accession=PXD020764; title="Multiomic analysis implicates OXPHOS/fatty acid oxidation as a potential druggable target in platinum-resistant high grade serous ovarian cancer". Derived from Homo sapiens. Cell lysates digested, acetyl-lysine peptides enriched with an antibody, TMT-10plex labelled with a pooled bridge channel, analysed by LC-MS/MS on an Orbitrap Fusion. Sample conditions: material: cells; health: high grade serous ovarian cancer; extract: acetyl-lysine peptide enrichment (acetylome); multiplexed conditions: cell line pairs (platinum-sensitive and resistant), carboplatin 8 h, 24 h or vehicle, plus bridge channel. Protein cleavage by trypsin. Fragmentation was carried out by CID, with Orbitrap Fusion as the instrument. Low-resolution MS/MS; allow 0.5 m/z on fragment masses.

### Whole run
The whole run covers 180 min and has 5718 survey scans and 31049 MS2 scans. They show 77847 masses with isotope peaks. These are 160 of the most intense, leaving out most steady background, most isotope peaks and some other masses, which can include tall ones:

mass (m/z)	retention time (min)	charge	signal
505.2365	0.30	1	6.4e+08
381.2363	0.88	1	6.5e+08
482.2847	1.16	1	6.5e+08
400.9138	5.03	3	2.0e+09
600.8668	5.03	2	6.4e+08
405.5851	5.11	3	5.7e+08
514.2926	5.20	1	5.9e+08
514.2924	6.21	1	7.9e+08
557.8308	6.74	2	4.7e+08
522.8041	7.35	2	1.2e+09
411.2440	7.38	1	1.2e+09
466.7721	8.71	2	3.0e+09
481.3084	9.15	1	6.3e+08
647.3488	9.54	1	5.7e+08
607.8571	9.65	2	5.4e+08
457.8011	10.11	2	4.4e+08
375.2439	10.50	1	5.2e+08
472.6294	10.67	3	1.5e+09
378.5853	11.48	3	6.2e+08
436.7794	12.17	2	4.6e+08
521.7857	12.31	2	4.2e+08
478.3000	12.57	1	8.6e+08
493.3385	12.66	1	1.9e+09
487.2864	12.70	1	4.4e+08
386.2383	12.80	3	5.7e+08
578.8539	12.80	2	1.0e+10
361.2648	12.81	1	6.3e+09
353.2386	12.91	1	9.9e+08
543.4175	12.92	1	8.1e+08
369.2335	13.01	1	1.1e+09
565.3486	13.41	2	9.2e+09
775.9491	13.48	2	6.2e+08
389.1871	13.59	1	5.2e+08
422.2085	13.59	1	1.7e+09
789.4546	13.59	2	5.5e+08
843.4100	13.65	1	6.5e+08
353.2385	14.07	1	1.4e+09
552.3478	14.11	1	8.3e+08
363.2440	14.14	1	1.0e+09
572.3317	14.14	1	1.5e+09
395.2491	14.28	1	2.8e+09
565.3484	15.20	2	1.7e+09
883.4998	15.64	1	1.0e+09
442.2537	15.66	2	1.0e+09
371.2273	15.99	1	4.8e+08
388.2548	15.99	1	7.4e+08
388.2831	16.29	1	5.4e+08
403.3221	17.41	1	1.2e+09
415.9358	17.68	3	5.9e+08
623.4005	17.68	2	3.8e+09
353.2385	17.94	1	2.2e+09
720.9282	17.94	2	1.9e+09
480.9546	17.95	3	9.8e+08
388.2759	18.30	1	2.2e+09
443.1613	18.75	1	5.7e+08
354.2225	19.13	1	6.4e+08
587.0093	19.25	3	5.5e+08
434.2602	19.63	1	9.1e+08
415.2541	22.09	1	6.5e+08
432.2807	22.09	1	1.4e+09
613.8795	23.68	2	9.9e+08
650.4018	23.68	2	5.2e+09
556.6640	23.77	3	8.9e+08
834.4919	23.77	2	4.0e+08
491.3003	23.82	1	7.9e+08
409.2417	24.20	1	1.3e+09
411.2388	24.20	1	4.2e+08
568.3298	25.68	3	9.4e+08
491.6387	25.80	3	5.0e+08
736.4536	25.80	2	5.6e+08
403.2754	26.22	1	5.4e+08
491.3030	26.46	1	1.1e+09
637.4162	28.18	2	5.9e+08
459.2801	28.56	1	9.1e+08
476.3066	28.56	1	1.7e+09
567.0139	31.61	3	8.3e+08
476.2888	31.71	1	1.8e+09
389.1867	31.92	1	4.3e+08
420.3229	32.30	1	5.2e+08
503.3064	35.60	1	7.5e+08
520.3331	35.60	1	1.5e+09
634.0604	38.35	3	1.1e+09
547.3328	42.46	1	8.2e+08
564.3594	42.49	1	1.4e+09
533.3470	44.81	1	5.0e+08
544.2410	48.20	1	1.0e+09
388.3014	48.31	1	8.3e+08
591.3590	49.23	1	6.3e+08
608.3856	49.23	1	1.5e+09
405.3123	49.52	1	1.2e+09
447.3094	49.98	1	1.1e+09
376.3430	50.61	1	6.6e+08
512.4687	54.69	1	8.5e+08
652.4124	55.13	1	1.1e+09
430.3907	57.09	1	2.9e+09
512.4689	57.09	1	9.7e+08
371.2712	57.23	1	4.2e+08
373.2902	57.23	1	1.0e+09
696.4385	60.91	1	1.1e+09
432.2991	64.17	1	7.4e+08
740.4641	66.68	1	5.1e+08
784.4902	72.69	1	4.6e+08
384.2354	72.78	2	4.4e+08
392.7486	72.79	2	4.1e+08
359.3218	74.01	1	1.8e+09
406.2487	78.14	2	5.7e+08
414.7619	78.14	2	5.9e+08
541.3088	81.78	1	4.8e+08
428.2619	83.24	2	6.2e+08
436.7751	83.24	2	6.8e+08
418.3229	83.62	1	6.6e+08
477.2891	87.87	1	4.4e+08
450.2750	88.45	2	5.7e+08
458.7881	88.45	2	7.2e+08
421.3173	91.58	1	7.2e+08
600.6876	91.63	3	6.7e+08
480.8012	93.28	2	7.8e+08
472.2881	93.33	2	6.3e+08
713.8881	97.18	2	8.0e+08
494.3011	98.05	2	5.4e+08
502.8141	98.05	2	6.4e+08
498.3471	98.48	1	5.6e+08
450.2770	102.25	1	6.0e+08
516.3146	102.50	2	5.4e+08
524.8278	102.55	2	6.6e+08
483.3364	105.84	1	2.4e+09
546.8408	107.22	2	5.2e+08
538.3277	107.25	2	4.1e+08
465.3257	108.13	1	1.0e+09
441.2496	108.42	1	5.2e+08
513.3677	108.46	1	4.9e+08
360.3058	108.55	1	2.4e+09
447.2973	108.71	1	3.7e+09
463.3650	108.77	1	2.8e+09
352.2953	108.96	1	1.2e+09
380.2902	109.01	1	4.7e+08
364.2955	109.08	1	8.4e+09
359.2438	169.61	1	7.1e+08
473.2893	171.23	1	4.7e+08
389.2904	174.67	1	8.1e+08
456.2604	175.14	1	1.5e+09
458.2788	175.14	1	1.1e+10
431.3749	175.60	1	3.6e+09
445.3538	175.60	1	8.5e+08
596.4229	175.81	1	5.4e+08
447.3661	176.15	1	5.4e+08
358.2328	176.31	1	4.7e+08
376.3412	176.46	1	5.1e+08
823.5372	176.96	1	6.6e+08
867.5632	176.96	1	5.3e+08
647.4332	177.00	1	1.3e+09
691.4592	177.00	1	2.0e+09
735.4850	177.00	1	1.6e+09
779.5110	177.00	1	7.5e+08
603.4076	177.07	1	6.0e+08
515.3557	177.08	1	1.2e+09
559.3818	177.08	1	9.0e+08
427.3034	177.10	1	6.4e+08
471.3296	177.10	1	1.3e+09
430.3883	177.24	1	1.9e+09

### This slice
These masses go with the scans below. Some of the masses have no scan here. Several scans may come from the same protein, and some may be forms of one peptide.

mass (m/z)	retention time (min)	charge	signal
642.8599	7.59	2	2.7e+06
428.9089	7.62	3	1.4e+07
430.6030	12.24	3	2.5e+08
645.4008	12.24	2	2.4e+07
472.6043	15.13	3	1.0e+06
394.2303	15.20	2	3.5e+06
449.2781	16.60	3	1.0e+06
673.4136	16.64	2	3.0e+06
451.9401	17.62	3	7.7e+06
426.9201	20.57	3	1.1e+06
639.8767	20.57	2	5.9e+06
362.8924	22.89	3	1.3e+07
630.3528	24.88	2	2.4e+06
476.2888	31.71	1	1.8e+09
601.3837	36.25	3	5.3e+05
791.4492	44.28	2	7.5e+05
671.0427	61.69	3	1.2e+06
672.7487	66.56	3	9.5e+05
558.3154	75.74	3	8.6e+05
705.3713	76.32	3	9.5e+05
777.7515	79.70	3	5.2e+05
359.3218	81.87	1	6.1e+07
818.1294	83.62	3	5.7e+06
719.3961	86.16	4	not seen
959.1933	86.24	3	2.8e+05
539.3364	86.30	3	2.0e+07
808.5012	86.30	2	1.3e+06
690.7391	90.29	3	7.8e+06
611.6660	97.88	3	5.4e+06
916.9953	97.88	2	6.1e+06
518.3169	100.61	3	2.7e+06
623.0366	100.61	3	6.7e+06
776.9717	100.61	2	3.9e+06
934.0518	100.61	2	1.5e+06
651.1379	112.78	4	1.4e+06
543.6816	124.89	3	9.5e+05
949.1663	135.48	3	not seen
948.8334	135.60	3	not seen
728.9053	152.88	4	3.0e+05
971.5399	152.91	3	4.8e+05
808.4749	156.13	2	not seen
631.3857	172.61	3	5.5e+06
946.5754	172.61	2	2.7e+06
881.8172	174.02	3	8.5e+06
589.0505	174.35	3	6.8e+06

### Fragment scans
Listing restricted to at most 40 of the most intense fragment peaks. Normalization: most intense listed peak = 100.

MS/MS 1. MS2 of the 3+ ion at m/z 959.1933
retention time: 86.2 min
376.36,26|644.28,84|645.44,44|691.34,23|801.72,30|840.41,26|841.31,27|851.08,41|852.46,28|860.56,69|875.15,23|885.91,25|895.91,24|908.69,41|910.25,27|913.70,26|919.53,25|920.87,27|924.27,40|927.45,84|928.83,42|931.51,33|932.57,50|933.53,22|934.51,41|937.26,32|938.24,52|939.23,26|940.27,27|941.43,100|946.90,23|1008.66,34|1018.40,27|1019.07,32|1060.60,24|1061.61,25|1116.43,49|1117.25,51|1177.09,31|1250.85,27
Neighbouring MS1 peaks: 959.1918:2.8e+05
Match: [TMT6plex]-SVIDPVPAPVGDSHVDGAAK[Acetyl]SLDK[TMT6plex] isolated at M+1
Reliability: medium, 80%
Other candidates: other [very low, 20%]
From: Serine/threonine-protein kinase PAK 2 (PAK2, Q13177), if the peptide is right
Fragment ions:
- 376.36: y1
- 644.28: b4
- 645.44: b4 M+1
- 691.34: y4
- 840.41: b6
- 885.91: y15^2
- 919.53: b7-H2O
- 927.45: b17-H2O^2
- 932.57: y6
- 933.53: y6 M+1
- 1008.66: b8
- 1018.40: y18^2
- 1060.60: y8
- 1116.43: y20^2

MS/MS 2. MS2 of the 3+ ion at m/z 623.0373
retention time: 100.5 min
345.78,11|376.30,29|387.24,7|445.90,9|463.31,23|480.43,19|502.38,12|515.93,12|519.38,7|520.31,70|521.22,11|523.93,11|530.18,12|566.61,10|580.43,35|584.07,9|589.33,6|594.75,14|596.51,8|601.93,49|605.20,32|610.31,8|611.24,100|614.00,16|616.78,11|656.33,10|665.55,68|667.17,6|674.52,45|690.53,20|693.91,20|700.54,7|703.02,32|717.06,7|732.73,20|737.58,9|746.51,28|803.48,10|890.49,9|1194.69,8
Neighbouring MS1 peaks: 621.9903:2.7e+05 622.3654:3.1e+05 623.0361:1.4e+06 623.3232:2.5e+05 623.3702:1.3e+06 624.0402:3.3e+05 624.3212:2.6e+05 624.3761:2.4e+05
Match: [TMT6plex]-IISIFSGTEK[Acetyl]GSK[TMT6plex]
Reliability: high, 99%
Other candidates: n/a
From: Serine/threonine-protein kinase PAK 2 (PAK2, Q13177)
Fragment ions:
- 345.78: y4^2
- 376.30: y1
- 445.90: b6^2
- 463.31: y2
- 480.43: y7-H2O^2
- 502.38: y3-H2O
- 515.93: b8-H2O^2
- 520.31: y3
- 521.22: y3 M+1
- 523.93: y8-H2O^2
- 580.43: b9-H2O^2
- 589.33: b9^2
- 656.33: b4
- 665.55: b10-H2O^2
- 674.52: b10^2
- 690.53: y4
- 693.91: b11-H2O^2
- 703.02: b11^2
- 737.58: b12-H2O^2
- 746.51: b12^2
- 803.48: b5
- 890.49: b6

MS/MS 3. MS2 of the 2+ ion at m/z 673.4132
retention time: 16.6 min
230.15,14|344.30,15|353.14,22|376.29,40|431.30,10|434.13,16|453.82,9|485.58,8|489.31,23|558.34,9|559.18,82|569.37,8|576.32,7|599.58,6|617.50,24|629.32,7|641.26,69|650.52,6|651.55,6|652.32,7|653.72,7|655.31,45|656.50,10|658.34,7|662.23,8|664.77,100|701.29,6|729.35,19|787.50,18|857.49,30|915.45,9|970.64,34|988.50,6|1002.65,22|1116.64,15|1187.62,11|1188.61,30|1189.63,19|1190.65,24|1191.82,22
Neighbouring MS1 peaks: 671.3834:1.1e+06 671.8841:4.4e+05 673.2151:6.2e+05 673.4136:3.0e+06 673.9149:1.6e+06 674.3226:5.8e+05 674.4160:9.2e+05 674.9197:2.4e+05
Match: [TMT6plex]-NSQK[Acetyl]QIK[TMT6plex]
Reliability: high, 99%
Other candidates: n/a
From: Uncharacterized protein KIAA1143 (KIAA1143, Q96AT1)
Fragment ions:
- 344.30: b1
- 376.29: y1
- 431.30: b2
- 489.31: y2
- 559.18: b3
- 599.58: y3-H2O
- 617.50: y3
- 664.77: parent-H2O^2
- 701.29: a4
- 729.35: b4
- 787.50: y4
- 857.49: b5
- 915.45: y5
- 970.64: b6
- 1002.65: y6

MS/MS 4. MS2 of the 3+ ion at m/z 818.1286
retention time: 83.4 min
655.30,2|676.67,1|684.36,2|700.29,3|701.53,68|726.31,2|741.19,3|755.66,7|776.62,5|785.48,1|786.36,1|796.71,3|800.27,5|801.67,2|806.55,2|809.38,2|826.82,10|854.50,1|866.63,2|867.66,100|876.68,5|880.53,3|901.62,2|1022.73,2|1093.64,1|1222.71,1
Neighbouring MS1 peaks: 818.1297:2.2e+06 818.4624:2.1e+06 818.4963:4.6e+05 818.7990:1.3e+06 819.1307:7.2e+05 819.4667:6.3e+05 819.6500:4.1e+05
Match: [TMT6plex]-EK[Acetyl]LIAPVAEEEATVPNNK[TMT6plex]
Reliability: high, 99%
Other candidates: n/a
From: L-lactate dehydrogenase B chain (LDHB, P07195)
Fragment ions:
- 701.53: y4
- 741.19: b11^2
- 755.66: b4
- 776.62: b12^2
- 826.82: b5 or b13^2
- 867.66: b14-H2O^2
- 876.68: b14^2
- 1022.73: b7

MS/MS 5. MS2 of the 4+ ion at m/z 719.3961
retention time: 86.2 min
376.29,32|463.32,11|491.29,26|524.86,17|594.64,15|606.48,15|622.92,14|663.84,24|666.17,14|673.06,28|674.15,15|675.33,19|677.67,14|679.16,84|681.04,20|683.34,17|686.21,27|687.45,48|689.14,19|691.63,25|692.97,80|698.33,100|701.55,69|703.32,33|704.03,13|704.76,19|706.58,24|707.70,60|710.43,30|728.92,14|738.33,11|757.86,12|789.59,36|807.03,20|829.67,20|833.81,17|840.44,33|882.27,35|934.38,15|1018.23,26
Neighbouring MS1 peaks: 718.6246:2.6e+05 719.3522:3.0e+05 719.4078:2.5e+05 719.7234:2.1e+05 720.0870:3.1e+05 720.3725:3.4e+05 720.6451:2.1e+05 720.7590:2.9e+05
Match: [TMT6plex]-SVIDPVPAPVGDSHVDGAAK[Acetyl]SLDK[TMT6plex]
Reliability: fairly high, 90%
Other candidates: n/a
From: Serine/threonine-protein kinase PAK 2 (PAK2, Q13177)
Fragment ions:
- 376.29: y1
- 491.29: y2
- 679.16: y18^3
- 689.14: b12^2
- 691.63: y4
- 728.92: b20^3
- 757.86: b21^3
- 840.44: b6
- 934.38: y16^2
- 1018.23: y18^2

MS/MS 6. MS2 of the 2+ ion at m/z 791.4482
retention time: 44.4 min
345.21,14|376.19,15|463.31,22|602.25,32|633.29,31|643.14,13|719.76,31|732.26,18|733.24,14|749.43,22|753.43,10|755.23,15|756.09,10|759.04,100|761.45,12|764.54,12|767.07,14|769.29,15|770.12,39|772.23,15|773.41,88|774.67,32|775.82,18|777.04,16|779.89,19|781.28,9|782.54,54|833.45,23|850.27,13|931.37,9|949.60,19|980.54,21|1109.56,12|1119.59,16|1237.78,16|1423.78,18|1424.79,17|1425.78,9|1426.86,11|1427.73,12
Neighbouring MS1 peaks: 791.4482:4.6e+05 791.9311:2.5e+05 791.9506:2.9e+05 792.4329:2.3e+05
Match: [TMT6plex]-DQEFTVK[Acetyl]SK[TMT6plex]
Reliability: high, 99%
Other candidates: n/a
From: Filamin-A (FLNA, P21333)
Fragment ions:
- 345.21: b1
- 376.19: y1
- 463.31: y2
- 602.25: b3
- 633.29: y3
- 732.26: b4-NH3
- 749.43: b4
- 782.54: parent-H2O^2
- 833.45: y5
- 850.27: b5
- 931.37: b6-H2O
- 980.54: y6
- 1109.56: y7
- 1119.59: b7
- 1237.78: y8

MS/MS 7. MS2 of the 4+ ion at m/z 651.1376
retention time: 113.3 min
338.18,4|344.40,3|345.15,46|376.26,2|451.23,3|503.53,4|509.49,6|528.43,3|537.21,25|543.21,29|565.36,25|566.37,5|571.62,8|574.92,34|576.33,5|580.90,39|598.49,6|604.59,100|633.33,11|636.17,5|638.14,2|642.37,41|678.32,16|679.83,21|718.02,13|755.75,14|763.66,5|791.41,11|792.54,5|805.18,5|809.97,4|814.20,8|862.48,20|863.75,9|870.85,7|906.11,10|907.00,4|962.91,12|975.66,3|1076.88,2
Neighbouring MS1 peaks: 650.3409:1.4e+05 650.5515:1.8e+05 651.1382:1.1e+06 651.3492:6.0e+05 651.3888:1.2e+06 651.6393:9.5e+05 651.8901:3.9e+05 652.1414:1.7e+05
Match: [TMT6plex]-DDFSPRFVALFTLLLFLK[TMT6plex] isolated at M+1
Reliability: low, 55%
Other candidates: other [low, 45%]
From: E3 ubiquitin-protein ligase synoviolin (SYVN1, Q86TM6), if the peptide is right
Fragment ions:
- 345.15: b1
- 376.26: y1
- 791.41: b5
- 792.54: b5 M+1
- 862.48: y5
- 975.66: y6
- 1076.88: y7

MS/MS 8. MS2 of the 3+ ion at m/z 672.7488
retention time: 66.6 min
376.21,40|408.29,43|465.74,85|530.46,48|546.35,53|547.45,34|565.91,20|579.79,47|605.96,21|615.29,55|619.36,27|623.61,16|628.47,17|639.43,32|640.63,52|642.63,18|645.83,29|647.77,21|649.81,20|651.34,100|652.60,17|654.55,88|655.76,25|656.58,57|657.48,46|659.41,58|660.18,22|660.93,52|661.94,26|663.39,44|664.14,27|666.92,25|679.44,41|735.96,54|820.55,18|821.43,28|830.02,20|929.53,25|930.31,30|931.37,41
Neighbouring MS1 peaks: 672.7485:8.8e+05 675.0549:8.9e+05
Match: [TMT6plex]-LK[TMT6plex]DDEVAQLK[Acetyl]K[TMT6plex]
Reliability: high, 99%
Other candidates: n/a
From: L-lactate dehydrogenase B chain (LDHB, P07195)
Fragment ions:
- 376.21: y1
- 408.29: b3^2
- 465.74: b4^2
- 530.46: b5^2
- 546.35: y2
- 579.79: b6^2
- 615.29: b7^2
- 659.41: y3
- 666.92: parent-H2O^3
- 679.44: b8^2
- 735.96: b9^2
- 821.43: b10^2

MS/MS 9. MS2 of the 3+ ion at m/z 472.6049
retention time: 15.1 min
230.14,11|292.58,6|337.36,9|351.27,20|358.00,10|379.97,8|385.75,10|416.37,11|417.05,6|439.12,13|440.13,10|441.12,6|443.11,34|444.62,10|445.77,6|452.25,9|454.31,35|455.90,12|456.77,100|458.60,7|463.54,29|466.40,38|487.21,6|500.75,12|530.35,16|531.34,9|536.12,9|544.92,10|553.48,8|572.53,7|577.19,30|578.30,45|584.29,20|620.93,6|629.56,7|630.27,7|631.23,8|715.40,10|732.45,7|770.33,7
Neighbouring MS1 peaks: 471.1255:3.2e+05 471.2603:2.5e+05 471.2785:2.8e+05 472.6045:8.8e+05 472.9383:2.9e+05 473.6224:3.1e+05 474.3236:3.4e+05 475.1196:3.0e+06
Match: [TMT6plex]-RVSEMPAAK[Acetyl]R
Reliability: high, 99%
Other candidates: n/a
From: General transcription factor IIF subunit 1 (GTF2F1, P35269)
Fragment ions:
- 292.58: y5^2
- 351.27: b4^2
- 416.37: y3
- 417.05: b5^2
- 466.40: y8^2
- 487.21: y4
- 500.75: b7^2
- 536.12: b8^2
- 572.53: b3
- 584.29: y5
- 715.40: y6

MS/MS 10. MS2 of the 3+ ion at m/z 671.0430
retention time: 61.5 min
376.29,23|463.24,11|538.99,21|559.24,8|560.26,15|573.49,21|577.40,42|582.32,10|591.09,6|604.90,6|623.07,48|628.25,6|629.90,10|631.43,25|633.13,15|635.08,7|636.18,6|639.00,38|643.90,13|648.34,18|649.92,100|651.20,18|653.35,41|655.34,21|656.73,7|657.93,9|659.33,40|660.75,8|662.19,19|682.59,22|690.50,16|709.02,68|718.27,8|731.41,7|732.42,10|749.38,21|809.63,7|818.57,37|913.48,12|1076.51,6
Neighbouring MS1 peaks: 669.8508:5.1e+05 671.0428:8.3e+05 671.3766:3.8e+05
Match: [TMT6plex]-IVADK[Acetyl]DYSVTANSK[TMT6plex]
Reliability: high, 99%
Other candidates: n/a
From: L-lactate dehydrogenase B chain (LDHB, P07195)
Fragment ions:
- 376.29: y1
- 463.24: y2
- 538.99: b7^2
- 559.24: y3-H2O
- 560.26: y3-NH3
- 573.49: b8-H2O^2
- 577.40: y3
- 582.32: b8^2
- 623.07: b9-H2O^2
- 628.25: b4
- 648.34: y4
- 682.59: b10^2
- 709.02: b11-H2O^2
- 718.27: b11^2
- 731.41: y5-H2O
- 732.42: y5-NH3
- 749.38: y5
- 809.63: b13-H2O^2
- 818.57: b13^2
- 913.48: b6
- 1076.51: b7

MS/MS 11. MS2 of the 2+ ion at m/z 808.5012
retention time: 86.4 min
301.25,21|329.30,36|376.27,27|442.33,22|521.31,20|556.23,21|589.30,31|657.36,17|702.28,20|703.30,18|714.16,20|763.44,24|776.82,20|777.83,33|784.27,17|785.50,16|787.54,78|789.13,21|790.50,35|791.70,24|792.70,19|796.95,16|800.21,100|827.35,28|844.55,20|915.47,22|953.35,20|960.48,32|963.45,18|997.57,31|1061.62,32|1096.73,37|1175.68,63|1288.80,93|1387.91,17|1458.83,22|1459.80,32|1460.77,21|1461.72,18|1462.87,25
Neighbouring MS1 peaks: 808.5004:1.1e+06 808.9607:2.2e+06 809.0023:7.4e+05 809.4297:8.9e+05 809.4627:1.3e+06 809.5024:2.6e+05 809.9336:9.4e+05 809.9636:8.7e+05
Match: [TMT6plex]-SHSIFLINVK[TMT6plex]
Reliability: fairly high, 90%
Other candidates: n/a
From: Kinesin-1 heavy chain (KIF5B, P33176)
Fragment ions:
- 376.27: y1
- 589.30: y3
- 702.28: y4

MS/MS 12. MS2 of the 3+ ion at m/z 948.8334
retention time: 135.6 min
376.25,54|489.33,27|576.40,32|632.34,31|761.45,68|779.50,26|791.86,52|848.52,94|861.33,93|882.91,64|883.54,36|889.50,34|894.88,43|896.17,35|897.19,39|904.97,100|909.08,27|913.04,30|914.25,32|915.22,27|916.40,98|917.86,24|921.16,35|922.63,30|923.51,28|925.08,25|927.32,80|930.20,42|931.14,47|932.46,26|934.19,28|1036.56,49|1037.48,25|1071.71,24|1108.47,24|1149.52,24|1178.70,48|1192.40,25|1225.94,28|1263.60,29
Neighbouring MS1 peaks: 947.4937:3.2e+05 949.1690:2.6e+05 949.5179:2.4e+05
Match: [TMT6plex]-SVDETTQAMAFDGIIFQGQSLK[TMT6plex]
Reliability: fairly high, 90%
Other candidates: n/a
From: Splicing factor U2AF 65 kDa subunit (U2AF2, P26368)
Fragment ions:
- 376.25: y1
- 489.33: y2
- 576.40: y3
- 761.45: y5
- 791.86: b13^2 or y12^2
- 848.52: b14^2
- 889.50: y6
- 896.17: b15-H2O^2
- 904.97: b15^2
- 1036.56: y7
- 1037.48: y7 M+1
- 1149.52: y8
- 1178.70: b20^2
- 1263.60: b10

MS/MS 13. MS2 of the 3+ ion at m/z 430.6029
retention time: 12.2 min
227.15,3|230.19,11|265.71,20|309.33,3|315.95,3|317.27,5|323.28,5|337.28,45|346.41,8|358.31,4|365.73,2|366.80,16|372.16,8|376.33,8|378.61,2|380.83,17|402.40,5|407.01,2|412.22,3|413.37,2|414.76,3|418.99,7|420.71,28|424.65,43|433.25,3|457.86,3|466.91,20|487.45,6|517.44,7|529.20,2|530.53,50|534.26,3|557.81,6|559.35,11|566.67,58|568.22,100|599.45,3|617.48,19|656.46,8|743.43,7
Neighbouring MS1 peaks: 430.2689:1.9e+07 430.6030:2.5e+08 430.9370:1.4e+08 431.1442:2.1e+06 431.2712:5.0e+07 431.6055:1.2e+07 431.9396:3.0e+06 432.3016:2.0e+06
Match: [TMT6plex]-SISRSPGK[TMT6plex]
Reliability: high, 99%
Other candidates: n/a
Fragment ions:
- 265.71: y3^2
- 309.33: y4^2
- 317.27: b1
- 337.28: b4^2
- 358.31: y1-H2O
- 376.33: y1
- 380.83: b5^2
- 402.40: a2
- 420.71: b6-H2O^2 or b6-NH3^2
- 424.65: parent-H2O^3
- 457.86: b7^2
- 487.45: y7^2
- 517.44: b3
- 530.53: y3
- 599.45: y4-H2O
- 617.48: y4
- 656.46: b4-NH3

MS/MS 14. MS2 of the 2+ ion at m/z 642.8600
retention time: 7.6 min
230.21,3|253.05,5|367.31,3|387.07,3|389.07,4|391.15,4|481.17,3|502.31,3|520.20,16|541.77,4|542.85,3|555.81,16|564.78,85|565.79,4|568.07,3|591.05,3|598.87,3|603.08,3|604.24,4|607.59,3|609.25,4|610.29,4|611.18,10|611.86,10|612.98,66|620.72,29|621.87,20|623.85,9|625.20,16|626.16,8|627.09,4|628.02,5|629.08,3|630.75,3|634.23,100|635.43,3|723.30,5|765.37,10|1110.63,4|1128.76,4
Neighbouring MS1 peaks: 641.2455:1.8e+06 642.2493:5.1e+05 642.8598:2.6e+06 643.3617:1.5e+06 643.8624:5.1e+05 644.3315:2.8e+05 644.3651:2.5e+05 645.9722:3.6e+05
Match: [TMT6plex]-HNQRPTFR
Reliability: high, 98%
Other candidates: n/a
From: Filamin-A (FLNA, P21333)
Fragment ions:
- 367.31: b1
- 481.17: b2
- 502.31: y4-H2O
- 520.20: y4
- 555.81: b7^2
- 609.25: b3
- 634.23: parent-H2O^2
- 765.37: b4
- 1110.63: b7

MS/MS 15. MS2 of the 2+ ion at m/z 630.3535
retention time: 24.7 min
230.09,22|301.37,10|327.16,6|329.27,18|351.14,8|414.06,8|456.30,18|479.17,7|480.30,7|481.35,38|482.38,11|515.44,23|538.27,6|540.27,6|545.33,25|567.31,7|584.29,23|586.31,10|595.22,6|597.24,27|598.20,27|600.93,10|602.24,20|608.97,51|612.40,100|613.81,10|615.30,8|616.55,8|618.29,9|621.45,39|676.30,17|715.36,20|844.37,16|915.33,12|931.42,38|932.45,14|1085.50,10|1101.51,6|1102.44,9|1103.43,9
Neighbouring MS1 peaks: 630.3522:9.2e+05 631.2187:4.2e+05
Match: [TMT6plex]-VSEMPAAK[Acetyl]R
Reliability: high, 99%
Other candidates: n/a
From: General transcription factor IIF subunit 1 (GTF2F1, P35269)
Fragment ions:
- 327.16: y2-H2O
- 329.27: b1
- 545.33: b3
- 567.31: y5-NH3
- 584.29: y5
- 621.45: parent-H2O^2
- 676.30: b4
- 715.36: y6
- 844.37: y7 or b6
- 915.33: b7
- 931.42: y8
- 932.45: y8 M+1
- 1085.50: b8

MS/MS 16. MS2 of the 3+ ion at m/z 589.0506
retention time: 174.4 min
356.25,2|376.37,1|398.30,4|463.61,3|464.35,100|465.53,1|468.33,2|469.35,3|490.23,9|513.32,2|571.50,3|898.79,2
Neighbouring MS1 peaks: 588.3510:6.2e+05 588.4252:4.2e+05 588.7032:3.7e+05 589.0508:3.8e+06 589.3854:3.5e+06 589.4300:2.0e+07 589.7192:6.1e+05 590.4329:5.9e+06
Match: [TMT6plex]-VTLILELLQHK[TMT6plex]
Reliability: fairly high, 90%
Other candidates: n/a
From: HEAT repeat-containing protein 1 (HEATR1, Q9H583)
Fragment ions:
- 376.37: y1
- 464.35: b10^3
- 490.23: y6-H2O^2 or y6-NH3^2
- 898.79: b6

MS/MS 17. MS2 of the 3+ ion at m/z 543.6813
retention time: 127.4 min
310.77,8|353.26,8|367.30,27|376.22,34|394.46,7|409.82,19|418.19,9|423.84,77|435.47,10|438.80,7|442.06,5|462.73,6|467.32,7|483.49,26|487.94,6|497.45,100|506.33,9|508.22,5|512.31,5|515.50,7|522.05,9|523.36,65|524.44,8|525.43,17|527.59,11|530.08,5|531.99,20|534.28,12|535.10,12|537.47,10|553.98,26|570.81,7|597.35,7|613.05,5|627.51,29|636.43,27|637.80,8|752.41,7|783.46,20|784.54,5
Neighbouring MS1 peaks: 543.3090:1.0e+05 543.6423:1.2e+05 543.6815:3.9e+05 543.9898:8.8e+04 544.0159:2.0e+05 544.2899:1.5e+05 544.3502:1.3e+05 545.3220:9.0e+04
Match: [TMT6plex]-PVHGLIFLFK[TMT6plex]
Reliability: high, 99%
Other candidates: n/a
From: Ubiquitin carboxyl-terminal hydrolase isozyme L5 (UCHL5, Q9Y5K5)
Fragment ions:
- 310.77: b4^2
- 367.30: b5^2
- 376.22: y1
- 423.84: b6^2
- 497.45: b7^2
- 506.33: y2-NH3
- 523.36: y2
- 524.44: y2 M+1
- 534.28: y7^2
- 553.98: b8^2
- 627.51: b9^2
- 636.43: y3
- 783.46: y4
- 784.54: y4 M+1

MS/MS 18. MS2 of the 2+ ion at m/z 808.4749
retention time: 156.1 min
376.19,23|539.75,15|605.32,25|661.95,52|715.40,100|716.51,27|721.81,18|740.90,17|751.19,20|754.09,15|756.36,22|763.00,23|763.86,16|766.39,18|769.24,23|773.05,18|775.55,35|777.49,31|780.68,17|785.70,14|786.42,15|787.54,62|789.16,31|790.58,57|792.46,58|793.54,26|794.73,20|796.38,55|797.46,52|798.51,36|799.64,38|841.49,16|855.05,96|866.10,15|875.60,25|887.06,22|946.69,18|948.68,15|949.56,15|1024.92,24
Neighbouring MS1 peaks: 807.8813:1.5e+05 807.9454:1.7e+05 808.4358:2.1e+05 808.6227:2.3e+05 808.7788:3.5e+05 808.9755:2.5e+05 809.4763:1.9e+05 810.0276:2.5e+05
Match: [TMT6plex]-DGLSC[Carbamidomethyl]LIVLLQR
Reliability: low, 60%
Other candidates: [TMT6plex]-PQTPTSLAGSAK[TMT6plex] [very low, 10%]; other [very low, 30%]
More than one peptide fits the precursor and some of the fragments.
From: HEAT repeat-containing protein 1 (HEATR1, Q9H583), if the peptide is right
Fragment ions (top candidate):
- 799.64: parent-H2O^2
- 875.60: b6

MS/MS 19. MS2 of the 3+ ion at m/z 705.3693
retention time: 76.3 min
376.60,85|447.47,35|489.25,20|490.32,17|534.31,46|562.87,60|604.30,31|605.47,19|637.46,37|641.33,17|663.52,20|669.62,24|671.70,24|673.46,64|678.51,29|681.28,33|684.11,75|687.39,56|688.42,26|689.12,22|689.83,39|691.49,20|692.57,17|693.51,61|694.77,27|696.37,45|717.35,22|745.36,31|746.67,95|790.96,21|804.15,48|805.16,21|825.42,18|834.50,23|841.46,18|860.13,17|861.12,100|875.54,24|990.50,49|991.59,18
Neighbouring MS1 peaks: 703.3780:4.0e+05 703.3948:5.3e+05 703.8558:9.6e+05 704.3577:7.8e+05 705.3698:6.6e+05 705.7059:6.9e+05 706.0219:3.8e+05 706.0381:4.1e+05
Match: [TMT6plex]-AK[Acetyl]YQIDPDAC[Carbamidomethyl]FSAK[TMT6plex]
Reliability: high, 99%
Other candidates: n/a
From: Non-selective voltage-gated ion channel VDAC1 (VDAC1, P21796)
Fragment ions:
- 447.47: y2
- 534.31: y3
- 562.87: y8^2
- 637.46: b9^2
- 681.28: y4
- 717.35: b10^2
- 790.96: b11^2
- 825.42: b12-H2O^2
- 834.50: b12^2
- 841.46: y5
- 875.54: b5
- 990.50: b6
- 991.59: b6 M+1

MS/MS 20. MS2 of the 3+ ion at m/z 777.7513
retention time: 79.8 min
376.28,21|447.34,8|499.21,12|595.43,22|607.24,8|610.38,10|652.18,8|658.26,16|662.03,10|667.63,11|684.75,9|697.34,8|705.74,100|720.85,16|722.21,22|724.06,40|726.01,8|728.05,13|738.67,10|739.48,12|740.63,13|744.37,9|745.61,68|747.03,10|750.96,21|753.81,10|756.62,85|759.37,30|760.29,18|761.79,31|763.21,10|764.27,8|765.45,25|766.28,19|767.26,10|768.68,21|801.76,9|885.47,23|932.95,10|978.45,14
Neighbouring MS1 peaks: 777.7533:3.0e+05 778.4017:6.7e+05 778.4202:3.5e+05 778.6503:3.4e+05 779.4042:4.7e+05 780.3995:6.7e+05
Match: [TMT6plex]-LAVGK[Acetyl]TGQYSGIYDC[Carbamidomethyl]AK[TMT6plex]
Reliability: high, 99%
Other candidates: n/a
From: Mitochondrial adenyl nucleotide antiporter SLC25A24 (SLC25A24, Q6NUK1)
Fragment ions:
- 376.28: y1
- 447.34: y2
- 595.43: b9^2
- 607.24: y3 or y14^3
- 667.63: b11^2
- 722.21: y4
- 724.06: b12^2
- 740.63: b5
- 745.61: y11^2
- 885.47: y5
- 978.45: b16^2

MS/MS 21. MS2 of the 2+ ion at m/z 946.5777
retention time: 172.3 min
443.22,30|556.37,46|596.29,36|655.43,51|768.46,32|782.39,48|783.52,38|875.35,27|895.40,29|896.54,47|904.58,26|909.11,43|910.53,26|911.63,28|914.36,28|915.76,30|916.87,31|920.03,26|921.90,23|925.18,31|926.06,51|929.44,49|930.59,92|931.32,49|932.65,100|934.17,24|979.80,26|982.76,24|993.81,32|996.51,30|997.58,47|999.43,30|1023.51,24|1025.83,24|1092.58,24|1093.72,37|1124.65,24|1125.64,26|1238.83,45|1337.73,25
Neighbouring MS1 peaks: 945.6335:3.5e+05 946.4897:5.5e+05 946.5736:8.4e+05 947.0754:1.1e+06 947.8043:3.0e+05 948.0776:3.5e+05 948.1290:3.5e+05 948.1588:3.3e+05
Match: [TMT6plex]-AAALVLQTIWGYK[TMT6plex]
Reliability: high, 99%
Other candidates: n/a
From: Catenin delta-1 (CTNND1, O60716)
Fragment ions:
- 443.22: b3
- 556.37: b4
- 596.29: y3
- 655.43: b5
- 768.46: b6
- 782.39: y4
- 895.40: y5
- 896.54: b7
- 996.51: y6
- 997.58: b8
- 1092.58: b9-H2O
- 1124.65: y7

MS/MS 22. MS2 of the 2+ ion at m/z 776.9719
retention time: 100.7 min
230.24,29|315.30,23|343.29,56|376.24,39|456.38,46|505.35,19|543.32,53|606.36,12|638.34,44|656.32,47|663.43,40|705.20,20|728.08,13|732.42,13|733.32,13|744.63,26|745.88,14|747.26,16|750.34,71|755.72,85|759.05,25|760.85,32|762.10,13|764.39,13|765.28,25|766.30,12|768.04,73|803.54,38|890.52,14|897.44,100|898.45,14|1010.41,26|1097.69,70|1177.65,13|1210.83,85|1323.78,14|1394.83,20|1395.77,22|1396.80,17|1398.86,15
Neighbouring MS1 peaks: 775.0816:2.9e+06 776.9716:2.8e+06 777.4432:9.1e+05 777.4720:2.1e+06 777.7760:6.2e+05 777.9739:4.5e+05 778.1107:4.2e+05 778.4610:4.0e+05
Compared with scan 2, this peptide measures about 314.16 Da lighter. The peaks in common include scan 2's b4, b5, b6 and y1.
Match: [TMT6plex]-IISIFSGTEK[TMT6plex]
Reliability: high, 99%
Other candidates: n/a
From: Serine/threonine-protein kinase PAK 2 (PAK2, Q13177)
Fragment ions:
- 315.30: a1
- 343.29: b1
- 376.24: y1
- 456.38: b2
- 505.35: y2
- 543.32: b3
- 606.36: y3
- 638.34: b4-H2O
- 656.32: b4
- 663.43: y4
- 732.42: y5-H2O
- 750.34: y5
- 768.04: parent-H2O^2
- 803.54: b5
- 890.52: b6
- 897.44: y6
- 898.45: y6 M+1
- 1010.41: y7
- 1097.69: y8
- 1177.65: b9
- 1210.83: y9

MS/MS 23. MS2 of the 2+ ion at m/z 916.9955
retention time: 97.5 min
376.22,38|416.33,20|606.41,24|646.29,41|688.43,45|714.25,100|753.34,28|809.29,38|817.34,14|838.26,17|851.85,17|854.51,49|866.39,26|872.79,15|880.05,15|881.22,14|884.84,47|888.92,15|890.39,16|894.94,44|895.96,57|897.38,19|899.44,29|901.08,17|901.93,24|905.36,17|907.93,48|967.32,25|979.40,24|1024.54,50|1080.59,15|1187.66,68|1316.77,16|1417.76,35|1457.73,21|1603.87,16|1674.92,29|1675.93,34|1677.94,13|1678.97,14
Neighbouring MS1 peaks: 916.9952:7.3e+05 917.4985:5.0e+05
Match: [TMT6plex]-WTEYGLTFTEK[TMT6plex]
Reliability: high, 99%
Other candidates: n/a
From: Non-selective voltage-gated ion channel VDAC1 (VDAC1, P21796)
Fragment ions:
- 376.22: y1
- 416.33: b1
- 606.41: y3
- 646.29: b3
- 753.34: y4
- 809.29: b4
- 854.51: y5
- 866.39: b5
- 907.93: parent-H2O^2
- 967.32: y6
- 979.40: b6
- 1024.54: y7
- 1080.59: b7
- 1187.66: y8
- 1316.77: y9
- 1417.76: y10
- 1457.73: b10

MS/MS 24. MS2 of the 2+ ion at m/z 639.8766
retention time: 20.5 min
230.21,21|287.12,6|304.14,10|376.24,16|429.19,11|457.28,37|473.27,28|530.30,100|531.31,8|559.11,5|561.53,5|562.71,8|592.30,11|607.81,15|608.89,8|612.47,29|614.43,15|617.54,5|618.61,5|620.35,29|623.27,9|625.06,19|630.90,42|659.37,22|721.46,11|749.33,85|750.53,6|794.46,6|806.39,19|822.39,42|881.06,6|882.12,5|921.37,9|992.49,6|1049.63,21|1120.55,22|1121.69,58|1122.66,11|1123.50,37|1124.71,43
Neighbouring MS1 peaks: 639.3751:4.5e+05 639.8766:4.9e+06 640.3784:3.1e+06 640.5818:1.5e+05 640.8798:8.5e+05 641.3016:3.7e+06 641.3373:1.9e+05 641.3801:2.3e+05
Match: [TMT6plex]-GK[Acetyl]YEGPK[TMT6plex]
Reliability: high, 99%
Other candidates: n/a
From: 5'-nucleotidase domain-containing protein 1 (NT5DC1, Q5TFE4)
Fragment ions:
- 287.12: b1
- 376.24: y1
- 429.19: a2
- 457.28: b2
- 473.27: y2
- 530.30: y3
- 531.31: y3 M+1
- 592.30: a3
- 620.35: b3
- 630.90: parent-H2O^2
- 659.37: y4
- 749.33: b4
- 806.39: b5
- 822.39: y5
- 992.49: y6

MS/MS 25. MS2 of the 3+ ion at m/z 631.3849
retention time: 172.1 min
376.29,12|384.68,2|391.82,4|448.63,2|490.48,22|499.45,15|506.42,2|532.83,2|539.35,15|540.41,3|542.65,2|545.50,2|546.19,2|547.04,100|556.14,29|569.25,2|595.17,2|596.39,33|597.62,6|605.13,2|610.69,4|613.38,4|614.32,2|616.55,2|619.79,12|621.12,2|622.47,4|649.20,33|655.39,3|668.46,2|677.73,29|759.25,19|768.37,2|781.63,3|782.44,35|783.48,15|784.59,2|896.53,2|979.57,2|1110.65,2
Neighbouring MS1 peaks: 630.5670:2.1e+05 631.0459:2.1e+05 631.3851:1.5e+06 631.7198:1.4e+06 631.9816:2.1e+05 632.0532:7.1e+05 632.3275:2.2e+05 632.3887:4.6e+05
The same neutral mass as scan 21, at another charge and at about the same time. Shared peaks include scan 21's b5, b7, y3 and y4.
Match: [TMT6plex]-AAALVLQTIWGYK[TMT6plex]
Reliability: high, 99%
Other candidates: n/a
From: Catenin delta-1 (CTNND1, O60716)
Fragment ions:
- 376.29: y1
- 391.82: y4^2
- 490.48: b8-H2O^2 or y6-NH3^2
- 499.45: b8^2
- 539.35: y2
- 540.41: y2 M+1
- 547.04: b9-H2O^2
- 556.14: b9^2
- 596.39: y3
- 619.79: y8^2
- 649.20: b10^2
- 655.39: b5
- 668.46: b11-H2O^2
- 677.73: b11^2
- 759.25: b12^2
- 782.44: y4
- 783.48: y4 M+1
- 896.53: b7
- 1110.65: b9

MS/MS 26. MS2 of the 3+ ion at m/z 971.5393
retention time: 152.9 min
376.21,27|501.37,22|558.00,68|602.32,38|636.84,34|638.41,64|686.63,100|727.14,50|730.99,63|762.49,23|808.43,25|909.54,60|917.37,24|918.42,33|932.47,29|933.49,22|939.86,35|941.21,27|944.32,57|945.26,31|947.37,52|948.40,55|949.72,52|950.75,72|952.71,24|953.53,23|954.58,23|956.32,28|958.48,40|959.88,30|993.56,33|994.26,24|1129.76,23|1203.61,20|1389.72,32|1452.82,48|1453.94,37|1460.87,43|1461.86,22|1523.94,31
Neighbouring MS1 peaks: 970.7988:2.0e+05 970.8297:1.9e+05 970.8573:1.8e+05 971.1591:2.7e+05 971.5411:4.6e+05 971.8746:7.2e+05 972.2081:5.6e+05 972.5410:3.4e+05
Match: [TMT6plex]-TSDVSQATLASVAPVFTVTK[Acetyl]FDK[TMT6plex]
Reliability: fairly high, 90%
Other candidates: n/a
From: Magnesium transporter MRS2 homolog, mitochondrial (MRS2, Q9HD23)
Fragment ions:
- 376.21: y1
- 636.84: b11-H2O^2
- 638.41: y3
- 686.63: b12-H2O^2
- 727.14: y10^2
- 730.99: b13^2
- 762.49: y11^2
- 808.43: y4
- 909.54: y5
- 918.42: b7
- 947.37: y15^2
- 993.56: b18-H2O^2
- 1203.61: b10
- 1389.72: b12
- 1452.82: y10
- 1453.94: y10 M+1
- 1460.87: b13
- 1461.86: b13 M+1
- 1523.94: y11

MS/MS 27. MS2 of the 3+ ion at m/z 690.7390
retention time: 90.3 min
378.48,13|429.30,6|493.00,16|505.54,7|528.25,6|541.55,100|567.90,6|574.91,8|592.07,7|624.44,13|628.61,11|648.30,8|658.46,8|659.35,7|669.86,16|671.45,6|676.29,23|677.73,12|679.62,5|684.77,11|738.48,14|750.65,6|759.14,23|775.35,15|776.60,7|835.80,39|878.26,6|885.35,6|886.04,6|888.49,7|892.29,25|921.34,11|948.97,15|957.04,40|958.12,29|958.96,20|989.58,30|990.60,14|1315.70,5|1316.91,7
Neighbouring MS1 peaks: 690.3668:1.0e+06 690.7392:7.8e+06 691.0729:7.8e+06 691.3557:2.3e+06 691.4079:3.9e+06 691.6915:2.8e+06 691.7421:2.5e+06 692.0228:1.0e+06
Match: [TMT6plex]-AQVARPGGDTIFGK[Acetyl]IIR
Reliability: high, 99%
Other candidates: n/a
From: Adenosine 5'-monophosphoramidase HINT1 (HINT1, P49773)
Fragment ions:
- 378.48: b5^2
- 429.30: b2
- 528.25: b3
- 541.55: b9^2
- 592.07: b10^2
- 628.61: y5
- 648.30: b11^2
- 658.46: y12^2
- 684.77: parent-H2O^3
- 738.48: b5-NH3
- 750.65: b13^2
- 775.35: y6
- 835.80: b14^2
- 885.35: y16^2
- 888.49: y7
- 892.29: b15^2
- 948.97: b16^2
- 989.58: y8
- 990.60: y8 M+1
- 1315.70: y12

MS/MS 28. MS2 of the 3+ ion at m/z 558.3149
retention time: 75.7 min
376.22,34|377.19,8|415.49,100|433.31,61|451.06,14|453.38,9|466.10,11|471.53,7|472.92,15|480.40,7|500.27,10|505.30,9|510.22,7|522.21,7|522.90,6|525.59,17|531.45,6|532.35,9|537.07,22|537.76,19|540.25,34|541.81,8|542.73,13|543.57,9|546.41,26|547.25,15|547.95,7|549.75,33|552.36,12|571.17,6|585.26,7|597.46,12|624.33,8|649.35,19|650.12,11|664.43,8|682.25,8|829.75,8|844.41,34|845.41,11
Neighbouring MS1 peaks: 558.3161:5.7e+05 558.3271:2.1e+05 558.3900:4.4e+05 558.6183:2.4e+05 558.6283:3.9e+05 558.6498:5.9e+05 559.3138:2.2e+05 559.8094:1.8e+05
Match: [TMT6plex]-DLAEDAPWK[Acetyl]K[TMT6plex]
Reliability: fairly high, 95%
Other candidates: n/a
From: Filamin-A (FLNA, P21333) (or a close relative)
Fragment ions:
- 376.22: y1
- 377.19: y1 M+1
- 415.49: y4^2
- 451.06: y5^2
- 471.53: b7^2
- 546.41: y2
- 552.36: parent-H2O^3
- 649.35: b9^2
- 829.75: y4
- 844.41: b6
- 845.41: b6 M+1

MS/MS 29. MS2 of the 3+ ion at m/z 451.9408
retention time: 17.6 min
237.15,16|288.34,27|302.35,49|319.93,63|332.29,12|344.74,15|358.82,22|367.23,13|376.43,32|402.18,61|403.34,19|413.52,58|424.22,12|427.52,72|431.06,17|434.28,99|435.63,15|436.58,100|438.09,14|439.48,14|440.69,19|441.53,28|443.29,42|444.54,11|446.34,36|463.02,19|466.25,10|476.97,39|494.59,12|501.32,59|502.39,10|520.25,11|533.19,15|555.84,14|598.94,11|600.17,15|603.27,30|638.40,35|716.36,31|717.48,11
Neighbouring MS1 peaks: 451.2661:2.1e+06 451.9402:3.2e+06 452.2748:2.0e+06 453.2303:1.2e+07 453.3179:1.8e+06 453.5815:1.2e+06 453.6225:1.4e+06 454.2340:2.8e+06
Match: [TMT6plex]-HVHLHVLGGR
Reliability: high, 99%
Other candidates: n/a
From: Adenosine 5'-monophosphoramidase HINT1 (HINT1, P49773)
Fragment ions:
- 302.35: b3^2
- 319.93: y6^2
- 358.82: b4^2
- 367.23: b1
- 376.43: y7^2
- 402.18: y4
- 403.34: y4 M+1
- 427.52: b5^2
- 466.25: b2
- 476.97: b6^2
- 494.59: y9^2
- 501.32: y5
- 502.39: y5 M+1
- 533.19: b7^2
- 603.27: b3
- 638.40: y6
- 716.36: b4
- 717.48: b4 M+1

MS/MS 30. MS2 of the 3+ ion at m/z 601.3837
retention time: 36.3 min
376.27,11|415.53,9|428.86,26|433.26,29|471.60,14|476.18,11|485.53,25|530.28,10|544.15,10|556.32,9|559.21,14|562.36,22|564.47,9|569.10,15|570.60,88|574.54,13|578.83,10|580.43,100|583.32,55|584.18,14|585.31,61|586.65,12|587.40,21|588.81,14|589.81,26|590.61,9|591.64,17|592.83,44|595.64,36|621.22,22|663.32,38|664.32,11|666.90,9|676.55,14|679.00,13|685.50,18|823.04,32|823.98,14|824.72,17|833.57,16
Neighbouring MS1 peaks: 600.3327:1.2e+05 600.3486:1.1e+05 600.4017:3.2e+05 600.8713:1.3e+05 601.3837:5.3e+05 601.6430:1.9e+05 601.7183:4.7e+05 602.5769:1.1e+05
Match: [TMT6plex]-K[TMT6plex]PTAIK[Acetyl]TEGK[TMT6plex]
Reliability: high, 99%
Other candidates: n/a
From: Microtubule-associated protein 4 (MAP4, P27816)
Fragment ions:
- 376.27: y1
- 428.86: b4^2
- 433.26: y2
- 485.53: b5^2
- 562.36: y3
- 570.60: b6^2
- 587.40: b1
- 595.64: parent-H2O^3
- 663.32: y4
- 664.32: y4 M+1
- 676.55: b8-H2O^2
- 685.50: b8^2

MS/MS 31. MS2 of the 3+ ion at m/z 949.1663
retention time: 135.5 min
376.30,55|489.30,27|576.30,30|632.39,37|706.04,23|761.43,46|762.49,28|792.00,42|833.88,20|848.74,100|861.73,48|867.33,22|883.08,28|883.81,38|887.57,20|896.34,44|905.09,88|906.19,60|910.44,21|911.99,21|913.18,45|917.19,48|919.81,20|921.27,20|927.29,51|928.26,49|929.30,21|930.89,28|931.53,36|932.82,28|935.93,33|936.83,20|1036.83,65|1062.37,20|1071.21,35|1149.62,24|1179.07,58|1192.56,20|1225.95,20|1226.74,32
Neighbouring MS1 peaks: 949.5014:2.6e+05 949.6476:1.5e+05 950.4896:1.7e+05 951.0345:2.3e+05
Match: [TMT6plex]-SVDETTQAMAFDGIIFQGQSLK[TMT6plex] isolated at M+1
Reliability: fairly high, 85%
Other candidates: other [very low, 15%]
From: Splicing factor U2AF 65 kDa subunit (U2AF2, P26368)
Fragment ions:
- 376.30: y1
- 489.30: y2
- 576.30: y3
- 706.04: b11^2
- 761.43: y5 or b5
- 848.74: b14^2
- 905.09: b15^2
- 1036.83: y7
- 1062.37: b18-H2O^2
- 1071.21: b18^2
- 1149.62: y8
- 1192.56: b9

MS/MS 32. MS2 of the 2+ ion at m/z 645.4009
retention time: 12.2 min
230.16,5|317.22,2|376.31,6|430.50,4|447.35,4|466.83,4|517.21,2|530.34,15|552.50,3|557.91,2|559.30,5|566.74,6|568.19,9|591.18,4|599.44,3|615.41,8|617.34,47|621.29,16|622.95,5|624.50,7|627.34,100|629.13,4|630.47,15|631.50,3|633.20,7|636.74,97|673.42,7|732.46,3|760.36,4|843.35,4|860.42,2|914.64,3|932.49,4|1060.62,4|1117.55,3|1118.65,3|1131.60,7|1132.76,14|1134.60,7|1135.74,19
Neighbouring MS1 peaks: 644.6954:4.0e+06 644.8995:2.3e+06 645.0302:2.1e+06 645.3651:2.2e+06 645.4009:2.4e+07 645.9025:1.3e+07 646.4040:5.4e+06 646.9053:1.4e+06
Same neutral mass as scan 13, in a different charge state and at about the same time. The peaks in common include scan 13's b1, b3, y1, y3 and y4.
Match: [TMT6plex]-SISRSPGK[TMT6plex]
Reliability: high, 99%
Other candidates: n/a
Fragment ions:
- 317.22: b1
- 376.31: y1
- 517.21: b3
- 530.34: y3
- 599.44: y4-H2O
- 617.34: y4
- 636.74: parent-H2O^2
- 673.42: b4
- 732.46: a5
- 760.36: b5
- 860.42: y6
- 914.64: b7

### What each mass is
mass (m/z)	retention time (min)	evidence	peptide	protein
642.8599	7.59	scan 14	[TMT6plex]-HNQRPTFR	FLNA
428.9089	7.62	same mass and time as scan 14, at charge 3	[TMT6plex]-HNQRPTFR	FLNA
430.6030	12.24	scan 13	[TMT6plex]-SISRSPGK[TMT6plex]	-
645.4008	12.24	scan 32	[TMT6plex]-SISRSPGK[TMT6plex]	-
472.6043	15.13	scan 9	[TMT6plex]-RVSEMPAAK[Acetyl]R	GTF2F1
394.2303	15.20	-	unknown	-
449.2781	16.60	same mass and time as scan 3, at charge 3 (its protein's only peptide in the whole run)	[TMT6plex]-NSQK[Acetyl]QIK[TMT6plex]	KIAA1143 (rests on one peptide)
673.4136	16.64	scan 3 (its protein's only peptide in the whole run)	[TMT6plex]-NSQK[Acetyl]QIK[TMT6plex]	KIAA1143 (rests on one peptide)
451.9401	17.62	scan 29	[TMT6plex]-HVHLHVLGGR	HINT1
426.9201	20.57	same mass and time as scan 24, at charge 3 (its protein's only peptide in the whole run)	[TMT6plex]-GK[Acetyl]YEGPK[TMT6plex]	NT5DC1 (rests on one peptide)
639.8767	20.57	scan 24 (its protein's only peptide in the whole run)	[TMT6plex]-GK[Acetyl]YEGPK[TMT6plex]	NT5DC1 (rests on one peptide)
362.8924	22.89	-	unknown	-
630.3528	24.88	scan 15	[TMT6plex]-VSEMPAAK[Acetyl]R	GTF2F1
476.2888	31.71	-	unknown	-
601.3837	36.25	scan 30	[TMT6plex]-K[TMT6plex]PTAIK[Acetyl]TEGK[TMT6plex]	MAP4
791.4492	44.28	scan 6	[TMT6plex]-DQEFTVK[Acetyl]SK[TMT6plex]	FLNA
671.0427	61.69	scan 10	[TMT6plex]-IVADK[Acetyl]DYSVTANSK[TMT6plex]	LDHB
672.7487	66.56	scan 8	[TMT6plex]-LK[TMT6plex]DDEVAQLK[Acetyl]K[TMT6plex]	LDHB
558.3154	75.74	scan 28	[TMT6plex]-DLAEDAPWK[Acetyl]K[TMT6plex]	FLNA (or a close relative)
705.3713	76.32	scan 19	[TMT6plex]-AK[Acetyl]YQIDPDAC[Carbamidomethyl]FSAK[TMT6plex]	VDAC1
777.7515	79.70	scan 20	[TMT6plex]-LAVGK[Acetyl]TGQYSGIYDC[Carbamidomethyl]AK[TMT6plex]	SLC25A24
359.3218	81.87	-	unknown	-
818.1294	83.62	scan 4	[TMT6plex]-EK[Acetyl]LIAPVAEEEATVPNNK[TMT6plex]	LDHB
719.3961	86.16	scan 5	[TMT6plex]-SVIDPVPAPVGDSHVDGAAK[Acetyl]SLDK[TMT6plex]	PAK2
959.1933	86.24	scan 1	[TMT6plex]-SVIDPVPAPVGDSHVDGAAK[Acetyl]SLDK[TMT6plex] isolated at M+1 (uncertain)	PAK2, if the peptide is right
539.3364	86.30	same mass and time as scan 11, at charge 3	[TMT6plex]-SHSIFLINVK[TMT6plex]	KIF5B
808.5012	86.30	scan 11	[TMT6plex]-SHSIFLINVK[TMT6plex]	KIF5B
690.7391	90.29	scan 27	[TMT6plex]-AQVARPGGDTIFGK[Acetyl]IIR	HINT1
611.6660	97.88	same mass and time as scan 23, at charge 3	[TMT6plex]-WTEYGLTFTEK[TMT6plex]	VDAC1
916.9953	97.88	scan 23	[TMT6plex]-WTEYGLTFTEK[TMT6plex]	VDAC1
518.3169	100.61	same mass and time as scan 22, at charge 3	[TMT6plex]-IISIFSGTEK[TMT6plex]	PAK2
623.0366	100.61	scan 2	[TMT6plex]-IISIFSGTEK[Acetyl]GSK[TMT6plex]	PAK2
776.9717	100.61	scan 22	[TMT6plex]-IISIFSGTEK[TMT6plex]	PAK2
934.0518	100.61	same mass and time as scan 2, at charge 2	[TMT6plex]-IISIFSGTEK[Acetyl]GSK[TMT6plex]	PAK2
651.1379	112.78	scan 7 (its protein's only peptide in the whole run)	[TMT6plex]-DDFSPRFVALFTLLLFLK[TMT6plex] isolated at M+1 (uncertain)	SYVN1, if the peptide is right (rests on one peptide)
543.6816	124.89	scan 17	[TMT6plex]-PVHGLIFLFK[TMT6plex]	UCHL5
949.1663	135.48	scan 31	[TMT6plex]-SVDETTQAMAFDGIIFQGQSLK[TMT6plex] isolated at M+1	U2AF2
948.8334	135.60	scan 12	[TMT6plex]-SVDETTQAMAFDGIIFQGQSLK[TMT6plex]	U2AF2
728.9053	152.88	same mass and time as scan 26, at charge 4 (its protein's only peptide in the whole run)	[TMT6plex]-TSDVSQATLASVAPVFTVTK[Acetyl]FDK[TMT6plex]	MRS2 (rests on one peptide)
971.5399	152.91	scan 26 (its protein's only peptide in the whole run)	[TMT6plex]-TSDVSQATLASVAPVFTVTK[Acetyl]FDK[TMT6plex]	MRS2 (rests on one peptide)
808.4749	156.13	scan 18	[TMT6plex]-DGLSC[Carbamidomethyl]LIVLLQR (uncertain)	HEATR1, if the peptide is right
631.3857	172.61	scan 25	[TMT6plex]-AAALVLQTIWGYK[TMT6plex]	CTNND1
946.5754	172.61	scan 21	[TMT6plex]-AAALVLQTIWGYK[TMT6plex]	CTNND1
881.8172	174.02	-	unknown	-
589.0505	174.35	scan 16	[TMT6plex]-VTLILELLQHK[TMT6plex]	HEATR1

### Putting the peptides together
- Scans 2, 5 and 22: 3 peptides of Serine/threonine-protein kinase PAK 2 (PAK2, Q13177). These scans cover residues 53-65 and 197-220 of its 524 residues. Scan 1 may belong here too.
- Scans 4, 8 and 10: 3 peptides of L-lactate dehydrogenase B chain (LDHB, P07195). These scans cover residues 6-23, 78-91 and 309-319 of its 334 residues.
- Scans 6, 14 and 28: 3 peptides of Filamin-A (FLNA, P21333). These scans cover residues 34-43, 93-100 and 988-996 of its 2647 residues. 1 of the peptides could also come from a close relative.
- Scans 9 and 15: 2 peptides of General transcription factor IIF subunit 1 (GTF2F1, P35269). These scans cover residues 413-422 of its 517 residues.
- Scans 19 and 23: 2 peptides of Non-selective voltage-gated ion channel VDAC1 (VDAC1, P21796). These scans cover residues 64-74 and 223-236 of its 283 residues.
- Scans 27 and 29: 2 peptides of Adenosine 5'-monophosphoramidase HINT1 (HINT1, P49773). These scans cover residues 8-24 and 110-119 of its 126 residues.